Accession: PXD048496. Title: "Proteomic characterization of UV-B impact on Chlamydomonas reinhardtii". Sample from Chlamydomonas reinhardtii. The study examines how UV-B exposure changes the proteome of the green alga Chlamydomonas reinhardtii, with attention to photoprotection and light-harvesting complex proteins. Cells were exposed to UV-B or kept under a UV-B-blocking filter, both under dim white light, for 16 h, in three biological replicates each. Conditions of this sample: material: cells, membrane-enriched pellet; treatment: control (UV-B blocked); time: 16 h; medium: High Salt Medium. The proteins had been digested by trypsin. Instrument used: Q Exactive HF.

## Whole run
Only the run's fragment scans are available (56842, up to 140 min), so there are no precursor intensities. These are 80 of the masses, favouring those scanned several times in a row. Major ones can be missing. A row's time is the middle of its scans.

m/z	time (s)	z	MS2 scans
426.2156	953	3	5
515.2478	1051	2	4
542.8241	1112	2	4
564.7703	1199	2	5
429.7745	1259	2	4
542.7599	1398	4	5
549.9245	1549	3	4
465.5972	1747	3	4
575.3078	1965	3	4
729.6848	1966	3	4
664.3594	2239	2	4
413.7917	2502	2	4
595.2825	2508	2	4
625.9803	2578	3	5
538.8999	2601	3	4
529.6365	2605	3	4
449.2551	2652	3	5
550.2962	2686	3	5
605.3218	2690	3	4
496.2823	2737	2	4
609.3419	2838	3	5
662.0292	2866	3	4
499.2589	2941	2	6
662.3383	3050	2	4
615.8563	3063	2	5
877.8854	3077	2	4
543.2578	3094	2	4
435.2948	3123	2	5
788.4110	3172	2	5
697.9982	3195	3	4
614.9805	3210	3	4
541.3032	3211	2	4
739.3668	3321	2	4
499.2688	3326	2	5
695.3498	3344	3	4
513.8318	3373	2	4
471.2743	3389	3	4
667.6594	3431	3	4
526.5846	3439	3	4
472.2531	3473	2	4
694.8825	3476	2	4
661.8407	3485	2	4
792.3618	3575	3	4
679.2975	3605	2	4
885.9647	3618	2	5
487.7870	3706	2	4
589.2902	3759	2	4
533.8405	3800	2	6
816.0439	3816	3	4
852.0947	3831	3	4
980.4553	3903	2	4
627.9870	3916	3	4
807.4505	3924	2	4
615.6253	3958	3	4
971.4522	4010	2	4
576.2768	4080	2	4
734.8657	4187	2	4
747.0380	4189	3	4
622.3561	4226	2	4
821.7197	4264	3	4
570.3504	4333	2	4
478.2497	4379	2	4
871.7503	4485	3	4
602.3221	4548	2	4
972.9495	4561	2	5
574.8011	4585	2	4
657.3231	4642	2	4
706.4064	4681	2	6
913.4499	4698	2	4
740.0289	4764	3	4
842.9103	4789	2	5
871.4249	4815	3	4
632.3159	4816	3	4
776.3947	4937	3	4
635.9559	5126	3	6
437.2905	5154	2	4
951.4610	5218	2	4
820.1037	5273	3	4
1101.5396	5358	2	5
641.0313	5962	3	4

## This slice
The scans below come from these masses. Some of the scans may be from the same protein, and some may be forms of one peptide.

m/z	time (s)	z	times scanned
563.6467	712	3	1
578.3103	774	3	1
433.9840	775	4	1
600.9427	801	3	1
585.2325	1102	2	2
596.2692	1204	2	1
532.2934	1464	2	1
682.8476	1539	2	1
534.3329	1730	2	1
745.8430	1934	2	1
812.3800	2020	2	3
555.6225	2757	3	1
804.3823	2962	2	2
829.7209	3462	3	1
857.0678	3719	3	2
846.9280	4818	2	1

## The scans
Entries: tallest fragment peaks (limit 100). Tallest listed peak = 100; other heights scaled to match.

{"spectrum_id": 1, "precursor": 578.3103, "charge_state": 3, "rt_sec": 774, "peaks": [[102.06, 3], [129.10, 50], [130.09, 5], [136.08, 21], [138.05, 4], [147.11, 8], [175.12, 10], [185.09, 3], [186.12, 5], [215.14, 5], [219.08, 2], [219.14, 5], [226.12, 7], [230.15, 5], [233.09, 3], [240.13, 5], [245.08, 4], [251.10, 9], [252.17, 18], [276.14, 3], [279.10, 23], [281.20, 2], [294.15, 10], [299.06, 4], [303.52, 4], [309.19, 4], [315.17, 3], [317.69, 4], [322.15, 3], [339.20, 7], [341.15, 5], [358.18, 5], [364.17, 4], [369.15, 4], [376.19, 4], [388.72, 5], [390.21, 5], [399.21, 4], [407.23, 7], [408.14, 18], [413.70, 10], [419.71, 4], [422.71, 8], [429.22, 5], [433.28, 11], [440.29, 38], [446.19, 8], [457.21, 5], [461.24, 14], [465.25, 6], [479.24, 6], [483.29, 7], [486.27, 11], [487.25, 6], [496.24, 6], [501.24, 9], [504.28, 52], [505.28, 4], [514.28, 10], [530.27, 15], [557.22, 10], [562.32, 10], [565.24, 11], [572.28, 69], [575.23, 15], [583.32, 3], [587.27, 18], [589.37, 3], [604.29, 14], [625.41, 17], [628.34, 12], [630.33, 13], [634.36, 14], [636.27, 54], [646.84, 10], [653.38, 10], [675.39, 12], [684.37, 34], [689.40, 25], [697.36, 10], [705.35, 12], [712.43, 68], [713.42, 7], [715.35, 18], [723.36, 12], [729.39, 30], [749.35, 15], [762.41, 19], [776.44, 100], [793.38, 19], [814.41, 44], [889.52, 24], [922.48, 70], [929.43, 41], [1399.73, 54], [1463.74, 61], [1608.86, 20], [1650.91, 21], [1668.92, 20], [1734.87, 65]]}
Interpretation: (fo)-LKSDDKELSGKPLM(ox)K
Confidence: 90%
Other candidates: none found
Peak annotations: 776.44 [y7+] | 712.43 [y7-CH4SO+] | 1463.74 [y13+] | 1399.73 [y13-CH4SO+] | 504.28 [y4+] | 129.10 [y1-H2O+] | 440.29 [y4-CH4SO+] | 689.40 [y6+] | 889.52 [y8+] | 252.17 [b2-H2O+] | 587.27 [b5+] | 715.35 [b6+] | 723.36 [y13-H2O++] | 486.27 [y4-H2O+] | 697.36 [b6-H2O+] | 294.15 [y2+] | 413.70 [b7-H2O++] | 446.19 [internal-KSDD] | 147.11 [y1+] | 422.71 [b7++] | 407.23 [y3+] | 339.20 [b3-H2O+] | 487.25 [y4-NH3+] | 388.72 [y7++] | 230.15 [y2-CH4SO+] | 130.09 [y1-NH3+] | 358.18 [internal-PLM(ox)] | 390.21 [y3-NH3+] | 276.14 [y2-H2O+] | 102.06 [Imm-E]

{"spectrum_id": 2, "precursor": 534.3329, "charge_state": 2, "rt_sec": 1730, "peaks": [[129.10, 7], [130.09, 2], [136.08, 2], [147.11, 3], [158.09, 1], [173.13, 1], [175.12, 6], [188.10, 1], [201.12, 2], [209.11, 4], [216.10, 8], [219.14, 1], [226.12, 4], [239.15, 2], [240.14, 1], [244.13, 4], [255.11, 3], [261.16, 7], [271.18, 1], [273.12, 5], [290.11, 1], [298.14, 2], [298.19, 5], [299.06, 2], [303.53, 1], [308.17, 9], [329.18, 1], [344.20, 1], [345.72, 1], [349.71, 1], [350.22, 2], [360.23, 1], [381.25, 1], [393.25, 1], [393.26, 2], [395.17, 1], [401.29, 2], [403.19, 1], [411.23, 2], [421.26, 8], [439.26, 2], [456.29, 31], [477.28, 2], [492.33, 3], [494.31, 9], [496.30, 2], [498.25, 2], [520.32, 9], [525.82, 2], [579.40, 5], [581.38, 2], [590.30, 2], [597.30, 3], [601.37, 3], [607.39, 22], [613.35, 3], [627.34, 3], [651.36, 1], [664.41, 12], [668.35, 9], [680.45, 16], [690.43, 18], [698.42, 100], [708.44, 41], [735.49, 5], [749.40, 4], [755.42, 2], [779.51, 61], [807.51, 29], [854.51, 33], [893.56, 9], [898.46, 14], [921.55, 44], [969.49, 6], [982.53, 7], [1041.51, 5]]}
Interpretation: (fo)-IRPVLTVNK
Confidence: 70%
Other candidates: other, 30%
Peak annotations: 779.51 [a7+] | 921.55 [b8+] | 708.44 [b6+] | 807.51 [b7+] | 607.39 [b5+] | 690.43 [b6-H2O+] | 680.45 [a6+] | 893.56 [a8+] | 494.31 [b4+] | 129.10 [y1-H2O+] | 261.16 [y2+] | 579.40 [a5+] | 298.19 [b2+] | 244.13 [y2-NH3+] | 147.11 [y1+] | 130.09 [y1-NH3+] | 525.82 [p-NH3++] | 477.28 [b4-NH3+] | 360.23 [y3+] | 345.72 [b6-H2O++]

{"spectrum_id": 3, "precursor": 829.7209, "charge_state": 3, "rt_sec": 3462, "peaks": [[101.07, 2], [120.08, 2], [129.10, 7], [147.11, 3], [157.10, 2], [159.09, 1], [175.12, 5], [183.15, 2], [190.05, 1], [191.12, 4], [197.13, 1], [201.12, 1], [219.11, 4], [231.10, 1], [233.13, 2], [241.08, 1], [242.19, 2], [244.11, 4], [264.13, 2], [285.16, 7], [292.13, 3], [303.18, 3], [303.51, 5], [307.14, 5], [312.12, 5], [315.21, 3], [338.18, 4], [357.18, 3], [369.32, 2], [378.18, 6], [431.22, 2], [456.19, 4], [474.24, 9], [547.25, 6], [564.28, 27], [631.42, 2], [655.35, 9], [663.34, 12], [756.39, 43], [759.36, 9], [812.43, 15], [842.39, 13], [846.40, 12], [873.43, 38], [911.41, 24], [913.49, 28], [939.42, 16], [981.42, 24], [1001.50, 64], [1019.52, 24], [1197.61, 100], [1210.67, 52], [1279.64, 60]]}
Interpretation: GVQYLNEIKDSC(cam)VAAM(ox)QWAC(cam)K
Confidence: 90%
Other candidates: none found
Peak annotations: 981.42 [y8+] | 842.39 [y14++] | 846.40 [y7-CH4SO+] | 285.16 [b3+] | 129.10 [a2+] | 378.18 [y3+] | 307.14 [y2+] | 147.11 [y1+] | 157.10 [b2+] | 101.07 [Imm-Q] | 159.09 [Imm-W]

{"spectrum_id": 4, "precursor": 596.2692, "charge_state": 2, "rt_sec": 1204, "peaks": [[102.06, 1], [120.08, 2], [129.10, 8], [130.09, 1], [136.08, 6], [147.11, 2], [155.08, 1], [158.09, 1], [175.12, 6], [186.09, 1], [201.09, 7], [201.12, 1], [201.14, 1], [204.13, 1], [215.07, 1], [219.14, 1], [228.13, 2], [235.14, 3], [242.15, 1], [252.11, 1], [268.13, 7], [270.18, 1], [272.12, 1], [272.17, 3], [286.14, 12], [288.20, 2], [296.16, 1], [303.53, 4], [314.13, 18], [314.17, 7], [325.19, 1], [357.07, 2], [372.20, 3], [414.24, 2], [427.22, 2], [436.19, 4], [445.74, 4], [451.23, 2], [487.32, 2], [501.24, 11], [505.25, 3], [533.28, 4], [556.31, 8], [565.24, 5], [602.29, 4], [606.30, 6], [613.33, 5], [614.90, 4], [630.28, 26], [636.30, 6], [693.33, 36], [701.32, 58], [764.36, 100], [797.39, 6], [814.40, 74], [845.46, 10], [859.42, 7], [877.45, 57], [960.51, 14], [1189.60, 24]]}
Interpretation: (fo)-EGVLAEENM(ox)R
Confidence: 35%
Other candidates: other, 65%
Peak annotations: 814.40 [y7-CH4SO+] | 701.32 [y6-CH4SO+] | 630.28 [y5-CH4SO+] | 314.13 [b3+] | 286.14 [a3+] | 501.24 [y4-CH4SO+] | 175.12 [y1+] | 565.24 [y4+] | 436.19 [y3+] | 372.20 [y3-CH4SO+] | 427.22 [b4+] | 215.07 [b2+] | 102.06 [Imm-E] | 158.09 [y1-NH3+]

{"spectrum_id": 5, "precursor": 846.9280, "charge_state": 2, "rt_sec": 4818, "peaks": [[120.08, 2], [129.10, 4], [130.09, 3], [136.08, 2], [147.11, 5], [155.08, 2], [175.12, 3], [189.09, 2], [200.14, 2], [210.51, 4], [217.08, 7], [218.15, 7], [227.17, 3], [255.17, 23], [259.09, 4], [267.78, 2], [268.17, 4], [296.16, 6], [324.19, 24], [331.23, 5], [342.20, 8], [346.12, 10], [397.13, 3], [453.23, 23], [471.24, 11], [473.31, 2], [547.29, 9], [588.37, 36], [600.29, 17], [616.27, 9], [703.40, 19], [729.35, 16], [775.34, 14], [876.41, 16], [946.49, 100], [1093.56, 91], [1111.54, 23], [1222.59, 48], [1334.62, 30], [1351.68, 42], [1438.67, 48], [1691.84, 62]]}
Interpretation: (fo)-ILSEEFGWDKEIAK
Confidence: 85%
Other candidates: other, 15%
Peak annotations: 946.49 [y8+] | 1093.56 [y9+] | 1438.67 [y12+] | 1222.59 [y10+] | 588.37 [y5+] | 1334.62 [y11-NH3+] | 324.19 [b3-H2O+] | 255.17 [b2+] | 453.23 [b4-H2O+] | 703.40 [y6+] | 600.29 [b5+] | 729.35 [b6-H2O+] | 471.24 [b4+] | 346.12 [internal-SEE] | 547.29 [y9++] | 342.20 [b3+] | 218.15 [y2+] | 217.08 [internal-SE] | 331.23 [y3+] | 147.11 [y1+] | 129.10 [y1-H2O+] | 259.09 [internal-EE] | 227.17 [a2+] | 130.09 [y1-NH3+] | 200.14 [y2-H2O+] | 120.08 [Imm-F] | 189.09 [internal-SE-CO]

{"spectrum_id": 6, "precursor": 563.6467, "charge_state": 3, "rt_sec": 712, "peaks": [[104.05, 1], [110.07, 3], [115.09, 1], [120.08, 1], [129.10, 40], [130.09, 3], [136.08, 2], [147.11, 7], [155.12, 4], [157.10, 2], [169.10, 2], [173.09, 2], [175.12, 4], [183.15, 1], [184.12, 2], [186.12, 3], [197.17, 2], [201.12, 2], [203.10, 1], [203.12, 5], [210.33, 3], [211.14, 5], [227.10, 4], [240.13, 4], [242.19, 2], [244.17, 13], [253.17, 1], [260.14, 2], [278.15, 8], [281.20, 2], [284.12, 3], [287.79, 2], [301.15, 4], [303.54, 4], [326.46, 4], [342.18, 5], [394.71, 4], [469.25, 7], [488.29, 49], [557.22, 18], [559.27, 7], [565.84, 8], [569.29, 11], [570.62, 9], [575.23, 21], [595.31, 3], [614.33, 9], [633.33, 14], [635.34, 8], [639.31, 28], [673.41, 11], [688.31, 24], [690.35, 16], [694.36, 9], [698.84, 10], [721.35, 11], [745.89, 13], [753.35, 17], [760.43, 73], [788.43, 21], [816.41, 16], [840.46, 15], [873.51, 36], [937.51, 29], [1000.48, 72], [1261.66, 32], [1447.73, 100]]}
Interpretation: LKSDDKELSGKPLMK
Confidence: 95%
Other candidates: none found
Peak annotations: 1447.73 [y13+] | 760.43 [y7+] | 488.29 [y4+] | 129.10 [y1-H2O+] | 873.51 [y8+] | 788.43 [y14++] | 816.41 [b7+] | 673.41 [y6+] | 614.33 [y11-H2O++] | 565.84 [y10++] | 278.15 [y2+] | 559.27 [b5+] | 147.11 [y1+] | 342.18 [internal-PLM] | 211.14 [internal-PL] | 130.09 [y1-NH3+] | 186.12 [internal-GK] | 242.19 [b2+] | 260.14 [y2-H2O+] | 201.12 [internal-LS] | 183.15 [internal-PL-CO] | 104.05 [Imm-M]

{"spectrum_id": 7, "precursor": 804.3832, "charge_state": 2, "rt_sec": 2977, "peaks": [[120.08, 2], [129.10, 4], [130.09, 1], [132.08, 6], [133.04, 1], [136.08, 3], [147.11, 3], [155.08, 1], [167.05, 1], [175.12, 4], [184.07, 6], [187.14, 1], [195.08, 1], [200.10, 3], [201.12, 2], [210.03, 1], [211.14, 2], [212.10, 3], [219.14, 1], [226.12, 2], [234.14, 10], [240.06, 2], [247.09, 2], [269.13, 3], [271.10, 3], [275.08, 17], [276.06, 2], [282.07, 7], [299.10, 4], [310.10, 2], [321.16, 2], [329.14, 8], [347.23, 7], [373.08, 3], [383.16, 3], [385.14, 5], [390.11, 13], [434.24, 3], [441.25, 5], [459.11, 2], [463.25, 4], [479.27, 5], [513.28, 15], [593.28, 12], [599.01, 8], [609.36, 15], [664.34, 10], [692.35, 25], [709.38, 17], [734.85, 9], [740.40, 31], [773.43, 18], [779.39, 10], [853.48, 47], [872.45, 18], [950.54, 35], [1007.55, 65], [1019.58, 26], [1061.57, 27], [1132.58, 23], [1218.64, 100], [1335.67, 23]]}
Interpretation: NC(cam)DPNGPLMVYISK
Confidence: 99%
Other candidates: none found
Peak annotations: 1218.64 [y11+] | 1007.55 [y9+] | 853.48 [y7+] | 950.54 [y8+] | 740.40 [y6+] | 275.08 [b2+] | 609.36 [y5+] | 390.11 [b3+] | 234.14 [y2+] | 347.23 [y3+] | 129.10 [y1-H2O+] | 269.13 [internal-PNG] | 373.08 [b3-NH3+] | 212.10 [internal-PN] | 147.11 [y1+] | 136.08 [Imm-Y] | 201.12 [internal-IS] | 211.14 [internal-PL] | 247.09 [a2+] | 155.08 [internal-GP] | 133.04 [Imm-C(cam)] | 130.09 [y1-NH3+]

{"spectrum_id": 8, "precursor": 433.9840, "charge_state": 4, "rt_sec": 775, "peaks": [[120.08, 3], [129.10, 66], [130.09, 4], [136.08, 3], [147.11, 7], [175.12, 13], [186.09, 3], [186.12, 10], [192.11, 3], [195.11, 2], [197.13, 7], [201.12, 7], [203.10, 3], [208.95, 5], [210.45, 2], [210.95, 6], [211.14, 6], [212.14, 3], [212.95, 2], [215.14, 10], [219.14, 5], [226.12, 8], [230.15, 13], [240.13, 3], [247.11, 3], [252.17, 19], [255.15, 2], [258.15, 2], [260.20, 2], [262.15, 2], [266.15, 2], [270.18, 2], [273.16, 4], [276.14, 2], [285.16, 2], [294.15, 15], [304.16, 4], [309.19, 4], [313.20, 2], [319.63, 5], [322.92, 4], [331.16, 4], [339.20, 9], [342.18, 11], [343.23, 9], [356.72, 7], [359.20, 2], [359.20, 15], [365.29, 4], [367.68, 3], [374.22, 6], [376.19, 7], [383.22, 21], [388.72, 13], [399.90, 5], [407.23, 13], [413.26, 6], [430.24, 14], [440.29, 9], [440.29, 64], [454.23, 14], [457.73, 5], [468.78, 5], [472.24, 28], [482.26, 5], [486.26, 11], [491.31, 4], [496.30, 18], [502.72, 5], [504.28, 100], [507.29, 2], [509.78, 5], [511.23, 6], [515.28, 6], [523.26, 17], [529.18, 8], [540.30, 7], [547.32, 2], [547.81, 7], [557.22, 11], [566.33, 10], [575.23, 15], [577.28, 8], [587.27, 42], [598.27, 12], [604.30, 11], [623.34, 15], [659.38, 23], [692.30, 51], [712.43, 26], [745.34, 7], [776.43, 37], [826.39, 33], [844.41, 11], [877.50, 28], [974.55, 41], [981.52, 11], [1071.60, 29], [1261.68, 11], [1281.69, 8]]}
The same neutral mass as scan 1, at another charge and at about the same time. Shared peaks include scan 1's b5+, y1+, y2+, y3+, y4+, y7+ and y7++.
Interpretation: (fo)-LKSDDKELSGKPLM(ox)K
Confidence: 90%
Other candidates: none found
Peak annotations: 504.28 [y4+] | 129.10 [y1-H2O+] | 587.27 [b5+] | 776.43 [y7+] | 826.39 [b7-H2O+] | 472.24 [b4+] | 712.43 [y7-CH4SO+] | 252.17 [b2-H2O+] | 294.15 [y2+] | 454.23 [b4-H2O+] | 407.23 [y3+] | 230.15 [y2-CH4SO+] | 388.72 [y7++] | 1261.68 [y11+] | 844.41 [b7+] | 343.23 [y3-CH4SO+] | 339.20 [b3-H2O+] | 440.29 [y4-CH4SO+] | 147.11 [y1+] | 356.72 [y7-CH4SO++] | 509.78 [y9++] | 273.16 [internal-SGK] | 130.09 [y1-NH3+] | 240.13 [internal-LSG-H2O] | 270.18 [b2+] | 258.15 [internal-LSG] | 276.14 [y2-H2O+] | 255.15 [internal-SGK-H2O]

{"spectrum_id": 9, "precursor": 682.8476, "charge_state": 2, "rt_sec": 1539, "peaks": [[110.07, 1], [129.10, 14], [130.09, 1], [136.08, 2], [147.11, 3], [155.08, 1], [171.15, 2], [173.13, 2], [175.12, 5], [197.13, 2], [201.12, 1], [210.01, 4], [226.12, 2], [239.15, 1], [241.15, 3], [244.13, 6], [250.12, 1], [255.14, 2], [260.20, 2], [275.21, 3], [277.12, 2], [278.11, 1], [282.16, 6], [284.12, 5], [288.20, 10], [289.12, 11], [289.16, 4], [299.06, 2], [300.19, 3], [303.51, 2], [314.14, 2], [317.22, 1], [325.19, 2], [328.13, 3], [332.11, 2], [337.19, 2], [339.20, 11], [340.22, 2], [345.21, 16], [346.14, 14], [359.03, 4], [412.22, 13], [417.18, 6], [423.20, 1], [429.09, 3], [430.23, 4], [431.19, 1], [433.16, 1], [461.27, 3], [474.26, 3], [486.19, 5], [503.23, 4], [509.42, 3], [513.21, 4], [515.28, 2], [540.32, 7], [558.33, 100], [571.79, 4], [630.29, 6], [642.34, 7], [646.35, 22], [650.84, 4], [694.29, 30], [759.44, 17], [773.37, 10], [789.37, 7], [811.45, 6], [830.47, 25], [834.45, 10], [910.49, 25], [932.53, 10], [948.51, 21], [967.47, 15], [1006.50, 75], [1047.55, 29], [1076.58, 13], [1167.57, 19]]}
Interpretation: (fo)-IM(ox)GANYIPGEKK
Confidence: 90%
Other candidates: none found
Peak annotations: 558.33 [y5+] | 694.29 [b6+] | 948.51 [y8+] | 129.10 [y1-H2O+] | 346.14 [b3+] | 412.22 [internal-PGEK] | 1076.58 [y10+] | 289.12 [b2+] | 789.37 [b7-H2O+] | 540.32 [y5-H2O+] | 417.18 [b4+] | 630.29 [b6-CH4SO+] | 284.12 [internal-PGE] | 513.21 [b5-H2O+] | 461.27 [y4+] | 275.21 [y2+] | 328.13 [b3-H2O+] | 147.11 [y1+] | 136.08 [Imm-Y] | 130.09 [y1-NH3+]

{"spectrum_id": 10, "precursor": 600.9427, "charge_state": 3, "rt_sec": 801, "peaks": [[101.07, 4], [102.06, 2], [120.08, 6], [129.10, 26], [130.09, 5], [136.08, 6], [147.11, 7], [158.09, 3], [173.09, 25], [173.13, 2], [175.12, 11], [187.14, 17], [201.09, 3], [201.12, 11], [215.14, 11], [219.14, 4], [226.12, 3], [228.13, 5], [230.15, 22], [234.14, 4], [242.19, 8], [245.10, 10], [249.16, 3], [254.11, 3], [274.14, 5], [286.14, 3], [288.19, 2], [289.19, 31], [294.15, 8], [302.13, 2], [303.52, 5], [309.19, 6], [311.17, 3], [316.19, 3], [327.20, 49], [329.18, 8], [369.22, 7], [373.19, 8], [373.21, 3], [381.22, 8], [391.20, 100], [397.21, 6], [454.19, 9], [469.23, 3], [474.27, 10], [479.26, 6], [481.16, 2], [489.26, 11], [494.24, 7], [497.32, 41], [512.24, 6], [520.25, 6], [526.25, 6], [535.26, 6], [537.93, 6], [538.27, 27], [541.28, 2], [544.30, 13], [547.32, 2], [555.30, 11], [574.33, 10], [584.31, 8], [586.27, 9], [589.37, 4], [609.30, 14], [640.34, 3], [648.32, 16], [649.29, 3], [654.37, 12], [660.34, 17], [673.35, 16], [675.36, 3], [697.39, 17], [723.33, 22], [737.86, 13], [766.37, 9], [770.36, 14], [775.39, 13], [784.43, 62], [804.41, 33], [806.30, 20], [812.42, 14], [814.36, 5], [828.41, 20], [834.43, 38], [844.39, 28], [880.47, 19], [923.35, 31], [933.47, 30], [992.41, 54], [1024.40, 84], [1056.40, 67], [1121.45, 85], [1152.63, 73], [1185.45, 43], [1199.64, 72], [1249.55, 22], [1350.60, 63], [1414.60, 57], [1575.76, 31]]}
Interpretation: TATITKEGC(cam)DDAFPM(ox)K
Confidence: 99%
Other candidates: none found
Peak annotations: 391.20 [y3+] | 1121.45 [y10-CH4SO+] | 1056.40 [y9+] | 1350.60 [y12-CH4SO+] | 784.43 [b8-H2O+] | 1414.60 [y12+] | 992.41 [y9-CH4SO+] | 327.20 [y3-CH4SO+] | 1185.45 [y10+] | 538.27 [y4+] | 129.10 [y1-H2O+] | 173.09 [b2+] | 1249.55 [y11-CH4SO+] | 230.15 [y2-CH4SO+] | 660.34 [y6-CH4SO+] | 609.30 [y5+] | 474.27 [y4-CH4SO+] | 373.19 [y3-H2O+] | 294.15 [y2+] | 147.11 [y1+] | 120.08 [Imm-F] | 130.09 [y1-NH3+] | 274.14 [b3+] | 316.19 [internal-TIT] | 373.21 [b7++] | 102.06 [Imm-E]

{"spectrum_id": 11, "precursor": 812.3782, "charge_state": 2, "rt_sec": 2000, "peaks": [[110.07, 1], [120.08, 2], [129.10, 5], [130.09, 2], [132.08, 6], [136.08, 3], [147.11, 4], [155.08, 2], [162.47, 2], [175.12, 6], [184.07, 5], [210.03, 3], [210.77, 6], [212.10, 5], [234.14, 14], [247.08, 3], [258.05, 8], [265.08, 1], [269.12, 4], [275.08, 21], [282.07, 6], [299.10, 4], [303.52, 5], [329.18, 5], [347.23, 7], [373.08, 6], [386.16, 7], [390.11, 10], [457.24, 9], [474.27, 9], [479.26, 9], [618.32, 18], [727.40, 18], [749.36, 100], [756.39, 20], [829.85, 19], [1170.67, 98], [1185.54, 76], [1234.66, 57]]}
Compared with scan 7, this peptide measures about 15.99 Da heavier. Shared peaks include scan 7's b2+, b3+, y1+, y2+ and y3+. Moved by the same mass: scan 7's y6+ to 756.39.
Interpretation: NC(cam)DPNGPLM(ox)VYISK
Confidence: 90%
Other candidates: none found
Peak annotations: 275.08 [b2+] | 756.39 [y6+] | 234.14 [y2+] | 390.11 [b3+] | 479.26 [internal-PNGPL] | 258.05 [b2-NH3+] | 347.23 [y3+] | 373.08 [b3-NH3+] | 129.10 [y1-H2O+] | 147.11 [y1+] | 269.12 [internal-PNG] | 247.08 [a2+] | 136.08 [Imm-Y] | 130.09 [y1-NH3+]

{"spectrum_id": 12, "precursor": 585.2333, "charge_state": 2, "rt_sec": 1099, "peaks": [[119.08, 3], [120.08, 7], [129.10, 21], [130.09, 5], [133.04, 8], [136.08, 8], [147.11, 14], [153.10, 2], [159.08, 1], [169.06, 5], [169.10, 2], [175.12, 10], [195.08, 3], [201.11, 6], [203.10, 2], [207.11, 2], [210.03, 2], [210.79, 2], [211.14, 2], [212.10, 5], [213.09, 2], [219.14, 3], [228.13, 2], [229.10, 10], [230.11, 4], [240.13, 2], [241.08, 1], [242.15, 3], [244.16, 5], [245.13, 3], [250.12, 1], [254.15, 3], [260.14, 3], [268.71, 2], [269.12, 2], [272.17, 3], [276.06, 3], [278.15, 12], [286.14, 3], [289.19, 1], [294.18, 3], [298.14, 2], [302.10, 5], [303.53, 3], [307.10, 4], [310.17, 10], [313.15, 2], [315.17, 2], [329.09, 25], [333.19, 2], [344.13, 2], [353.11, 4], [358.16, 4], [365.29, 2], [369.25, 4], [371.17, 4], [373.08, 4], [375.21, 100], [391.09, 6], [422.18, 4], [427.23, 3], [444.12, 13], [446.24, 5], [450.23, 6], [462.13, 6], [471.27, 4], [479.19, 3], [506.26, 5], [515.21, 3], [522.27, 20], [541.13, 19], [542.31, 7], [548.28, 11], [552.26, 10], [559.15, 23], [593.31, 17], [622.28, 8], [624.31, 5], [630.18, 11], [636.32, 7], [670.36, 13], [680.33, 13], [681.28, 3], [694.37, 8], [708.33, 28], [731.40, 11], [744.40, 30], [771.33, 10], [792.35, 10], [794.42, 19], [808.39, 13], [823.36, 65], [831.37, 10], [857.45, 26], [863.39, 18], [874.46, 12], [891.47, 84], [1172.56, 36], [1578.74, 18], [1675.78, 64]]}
Interpretation: EGC(cam)DDAFPMK
Confidence: 99%
Other candidates: none found
Peak annotations: 375.21 [y3+] | 823.36 [y7+] | 708.33 [y6+] | 329.09 [b3-H2O+] | 559.15 [b5-H2O+] | 129.10 [y1-H2O+] | 522.27 [y4+] | 593.31 [y5+] | 147.11 [y1+] | 444.12 [b4-H2O+] | 278.15 [y2+] | 630.18 [b6-H2O+] | 133.04 [Imm-C(cam)] | 120.08 [Imm-F] | 391.09 [internal-C(cam)DD] | 462.13 [b4+] | 169.06 [b2-H2O+] | 130.09 [y1-NH3+] | 302.10 [internal-DDA] | 260.14 [y2-H2O+] | 159.08 [a2+]

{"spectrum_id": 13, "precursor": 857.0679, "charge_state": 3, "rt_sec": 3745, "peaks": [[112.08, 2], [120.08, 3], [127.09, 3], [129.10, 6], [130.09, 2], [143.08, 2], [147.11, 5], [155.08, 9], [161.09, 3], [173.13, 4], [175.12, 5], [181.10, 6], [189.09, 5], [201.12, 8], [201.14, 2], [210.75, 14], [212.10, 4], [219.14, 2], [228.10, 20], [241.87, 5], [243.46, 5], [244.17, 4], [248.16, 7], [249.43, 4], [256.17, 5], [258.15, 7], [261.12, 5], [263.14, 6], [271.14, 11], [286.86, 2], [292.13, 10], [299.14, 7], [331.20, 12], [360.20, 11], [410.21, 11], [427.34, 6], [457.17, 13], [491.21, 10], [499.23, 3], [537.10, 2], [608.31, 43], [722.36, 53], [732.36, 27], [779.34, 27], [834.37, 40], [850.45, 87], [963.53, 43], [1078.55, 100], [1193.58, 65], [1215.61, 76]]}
Interpretation: STGISLYYQM(ox)TDDDLKNFTGQR
Confidence: 90%
Other candidates: none found
Peak annotations: 1078.55 [y9+] | 850.45 [y7+] | 1193.58 [y10+] | 722.36 [y6+] | 608.31 [y5+] | 963.53 [y8+] | 834.37 [y14-NH3++] | 228.10 [b3-H2O+] | 360.20 [y3+] | 292.13 [internal-YQ] | 201.12 [internal-IS] | 258.15 [internal-GIS] | 175.12 [y1+] | 189.09 [b2+] | 173.13 [internal-IS-CO] | 161.09 [a2+] | 120.08 [Imm-F]

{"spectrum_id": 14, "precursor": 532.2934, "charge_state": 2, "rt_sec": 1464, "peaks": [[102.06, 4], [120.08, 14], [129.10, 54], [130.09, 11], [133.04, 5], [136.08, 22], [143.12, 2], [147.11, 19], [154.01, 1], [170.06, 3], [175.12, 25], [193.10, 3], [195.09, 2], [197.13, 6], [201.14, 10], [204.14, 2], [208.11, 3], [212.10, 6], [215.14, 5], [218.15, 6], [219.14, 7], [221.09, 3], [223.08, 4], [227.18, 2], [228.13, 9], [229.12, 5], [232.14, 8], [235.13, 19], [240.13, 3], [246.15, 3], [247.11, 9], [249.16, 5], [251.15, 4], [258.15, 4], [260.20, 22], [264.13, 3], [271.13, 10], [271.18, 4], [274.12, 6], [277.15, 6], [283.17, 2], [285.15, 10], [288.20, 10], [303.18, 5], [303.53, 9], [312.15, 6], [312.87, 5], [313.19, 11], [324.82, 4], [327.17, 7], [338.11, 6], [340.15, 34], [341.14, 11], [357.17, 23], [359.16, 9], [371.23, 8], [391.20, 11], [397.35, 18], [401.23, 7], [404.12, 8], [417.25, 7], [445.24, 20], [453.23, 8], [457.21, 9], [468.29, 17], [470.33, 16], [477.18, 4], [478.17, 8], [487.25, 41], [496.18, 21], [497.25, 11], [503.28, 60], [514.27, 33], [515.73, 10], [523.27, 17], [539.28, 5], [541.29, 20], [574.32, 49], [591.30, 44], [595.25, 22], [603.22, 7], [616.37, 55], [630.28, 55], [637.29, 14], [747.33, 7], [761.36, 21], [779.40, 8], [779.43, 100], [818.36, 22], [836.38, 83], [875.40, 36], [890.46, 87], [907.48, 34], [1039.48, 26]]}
Interpretation: GVQYLNEIK
Confidence: 99%
Other candidates: none found
Peak annotations: 779.43 [y6+] | 890.46 [y7-NH3+] | 503.28 [y4+] | 616.37 [y5+] | 129.10 [a2+] | 907.48 [y7+] | 357.17 [internal-LNE] | 260.20 [y2+] | 136.08 [Imm-Y] | 445.24 [y7-H2O++] | 147.11 [y1+] | 391.20 [internal-VQY] | 130.09 [y1-NH3+] | 285.15 [b3+] | 371.23 [y3-H2O+] | 102.06 [Imm-E]

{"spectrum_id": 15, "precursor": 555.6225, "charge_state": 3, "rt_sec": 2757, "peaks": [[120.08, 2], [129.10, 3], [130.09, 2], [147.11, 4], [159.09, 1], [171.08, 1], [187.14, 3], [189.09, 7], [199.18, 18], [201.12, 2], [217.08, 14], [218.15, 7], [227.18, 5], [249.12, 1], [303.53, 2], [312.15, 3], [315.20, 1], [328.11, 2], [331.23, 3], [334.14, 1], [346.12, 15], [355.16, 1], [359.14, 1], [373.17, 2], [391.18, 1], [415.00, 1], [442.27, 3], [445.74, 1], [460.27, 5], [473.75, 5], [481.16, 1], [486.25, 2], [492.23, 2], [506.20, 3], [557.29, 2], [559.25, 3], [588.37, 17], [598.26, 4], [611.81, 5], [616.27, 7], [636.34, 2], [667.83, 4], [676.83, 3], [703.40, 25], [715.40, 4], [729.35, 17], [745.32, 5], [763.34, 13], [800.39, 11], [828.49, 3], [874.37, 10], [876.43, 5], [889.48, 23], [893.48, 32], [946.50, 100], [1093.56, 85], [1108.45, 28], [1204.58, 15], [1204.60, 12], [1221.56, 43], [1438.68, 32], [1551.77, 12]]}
Against scan 5, this peptide measures about 28.00 Da lighter. Recurring here: scan 5's y1+, y2+, y3+, y5+, y6+, y8+, y9+ and y12+. Shifted by that mass: scan 5's b2+ to 227.18.
Interpretation: ILSEEFGWDKEIAK
Confidence: 99%
Other candidates: none found
Peak annotations: 946.50 [y8+] | 1093.56 [y9+] | 1438.68 [y12+] | 703.40 [y6+] | 889.48 [y7+] | 199.18 [a2+] | 588.37 [y5+] | 346.12 [internal-SEE] | 217.08 [internal-SE] | 1204.60 [y10-H2O+] | 1551.77 [y13+] | 218.15 [y2+] | 189.09 [internal-SE-CO] | 611.81 [y10++] | 460.27 [y4+] | 227.18 [b2+] | 473.75 [y8++] | 147.11 [y1+] | 331.23 [y3+] | 559.25 [internal-WDKE] | 506.20 [internal-FGWD] | 442.27 [y4-H2O+] | 129.10 [y1-H2O+] | 486.25 [internal-DKEI] | 328.11 [internal-SEE-H2O] | 373.17 [internal-DKE] | 120.08 [Imm-F] | 201.12 [y2-NH3+] | 130.09 [y1-NH3+] | 359.14 [internal-GWD] | 159.09 [Imm-W] | 334.14 [internal-EFG]

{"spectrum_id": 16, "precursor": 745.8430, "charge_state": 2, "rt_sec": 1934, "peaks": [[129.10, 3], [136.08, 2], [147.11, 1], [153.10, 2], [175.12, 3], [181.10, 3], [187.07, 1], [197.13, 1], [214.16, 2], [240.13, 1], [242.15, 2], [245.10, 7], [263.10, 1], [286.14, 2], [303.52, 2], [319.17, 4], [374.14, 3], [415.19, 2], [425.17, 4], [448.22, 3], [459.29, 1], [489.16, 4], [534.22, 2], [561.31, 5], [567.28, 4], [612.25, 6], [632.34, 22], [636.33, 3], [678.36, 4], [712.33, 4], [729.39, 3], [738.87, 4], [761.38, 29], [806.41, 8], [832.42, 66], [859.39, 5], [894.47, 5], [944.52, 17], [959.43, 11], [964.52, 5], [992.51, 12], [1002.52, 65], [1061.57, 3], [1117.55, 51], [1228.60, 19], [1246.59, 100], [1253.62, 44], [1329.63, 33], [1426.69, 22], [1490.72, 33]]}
Interpretation: PM(ox)EDGLAEAIESGR
Confidence: 99%
Other candidates: none found
Peak annotations: 1246.59 [y12+] | 832.42 [y8+] | 1002.52 [y10+] | 1117.55 [y11+] | 1329.63 [y13-CH4SO+] | 761.38 [y7+] | 632.34 [y6+] | 1228.60 [y12-H2O+] | 245.10 [b2+] | 561.31 [y5+] | 489.16 [b4+] | 319.17 [y3+] | 425.17 [b4-CH4SO+] | 448.22 [y4+] | 175.12 [y1+] | 181.10 [b2-CH4SO+] | 374.14 [b3+] | 242.15 [internal-GLA] | 286.14 [internal-DGL]

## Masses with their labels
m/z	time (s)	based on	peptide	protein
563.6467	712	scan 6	LKSDDKELSGKPLMK	Elongation factor Tu, chloroplastic (A8JHX9)
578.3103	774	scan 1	(fo)-LKSDDKELSGKPLM(ox)K	Elongation factor Tu, chloroplastic (A8JHX9)
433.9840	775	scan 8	(fo)-LKSDDKELSGKPLM(ox)K	Elongation factor Tu, chloroplastic (A8JHX9)
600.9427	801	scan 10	TATITKEGC(cam)DDAFPM(ox)K	Elongation factor Tu, chloroplastic (A8JHX9)
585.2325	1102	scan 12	EGC(cam)DDAFPMK	Elongation factor Tu, chloroplastic (A8JHX9)
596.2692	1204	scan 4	(fo)-EGVLAEENM(ox)R (only a guess)	Elongation factor Tu, chloroplastic (A8JHX9), if the peptide is right
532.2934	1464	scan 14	GVQYLNEIK	Elongation factor Tu, chloroplastic (A8JHX9)
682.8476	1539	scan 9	(fo)-IM(ox)GANYIPGEKK	Elongation factor Tu, chloroplastic (A8JHX9)
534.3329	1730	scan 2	(fo)-IRPVLTVNK (uncertain)	Elongation factor Tu, chloroplastic (A8JHX9), if the peptide is right
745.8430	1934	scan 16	PM(ox)EDGLAEAIESGR	Elongation factor Tu, chloroplastic (A8JHX9)
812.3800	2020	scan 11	NC(cam)DPNGPLM(ox)VYISK	Elongation factor Tu, chloroplastic (A8JHX9)
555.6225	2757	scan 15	ILSEEFGWDKEIAK	Elongation factor Tu, chloroplastic (A8JHX9)
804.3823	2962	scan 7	NC(cam)DPNGPLMVYISK	Elongation factor Tu, chloroplastic (A8JHX9)
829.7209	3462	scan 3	GVQYLNEIKDSC(cam)VAAM(ox)QWAC(cam)K	Elongation factor Tu, chloroplastic (A8JHX9)
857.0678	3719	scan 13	STGISLYYQM(ox)TDDDLKNFTGQR	Elongation factor Tu, chloroplastic (A8JHX9)
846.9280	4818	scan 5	(fo)-ILSEEFGWDKEIAK	Elongation factor Tu, chloroplastic (A8JHX9)

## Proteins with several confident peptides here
- Scans 1, 3, 5, 6, 7, 8, 9, 10, 11, 12, 13, 14, 15 and 16: 10 peptides of Elongation factor Tu, chloroplastic (CHLRE_12g516200v5, A8JHX9). These scans cover residues 72-93, 307-321, 371-384, 413-424, 466-481, 595-608, 621-634 and 655-675 of its 845 residues. Scans 2 and 4 may belong here too.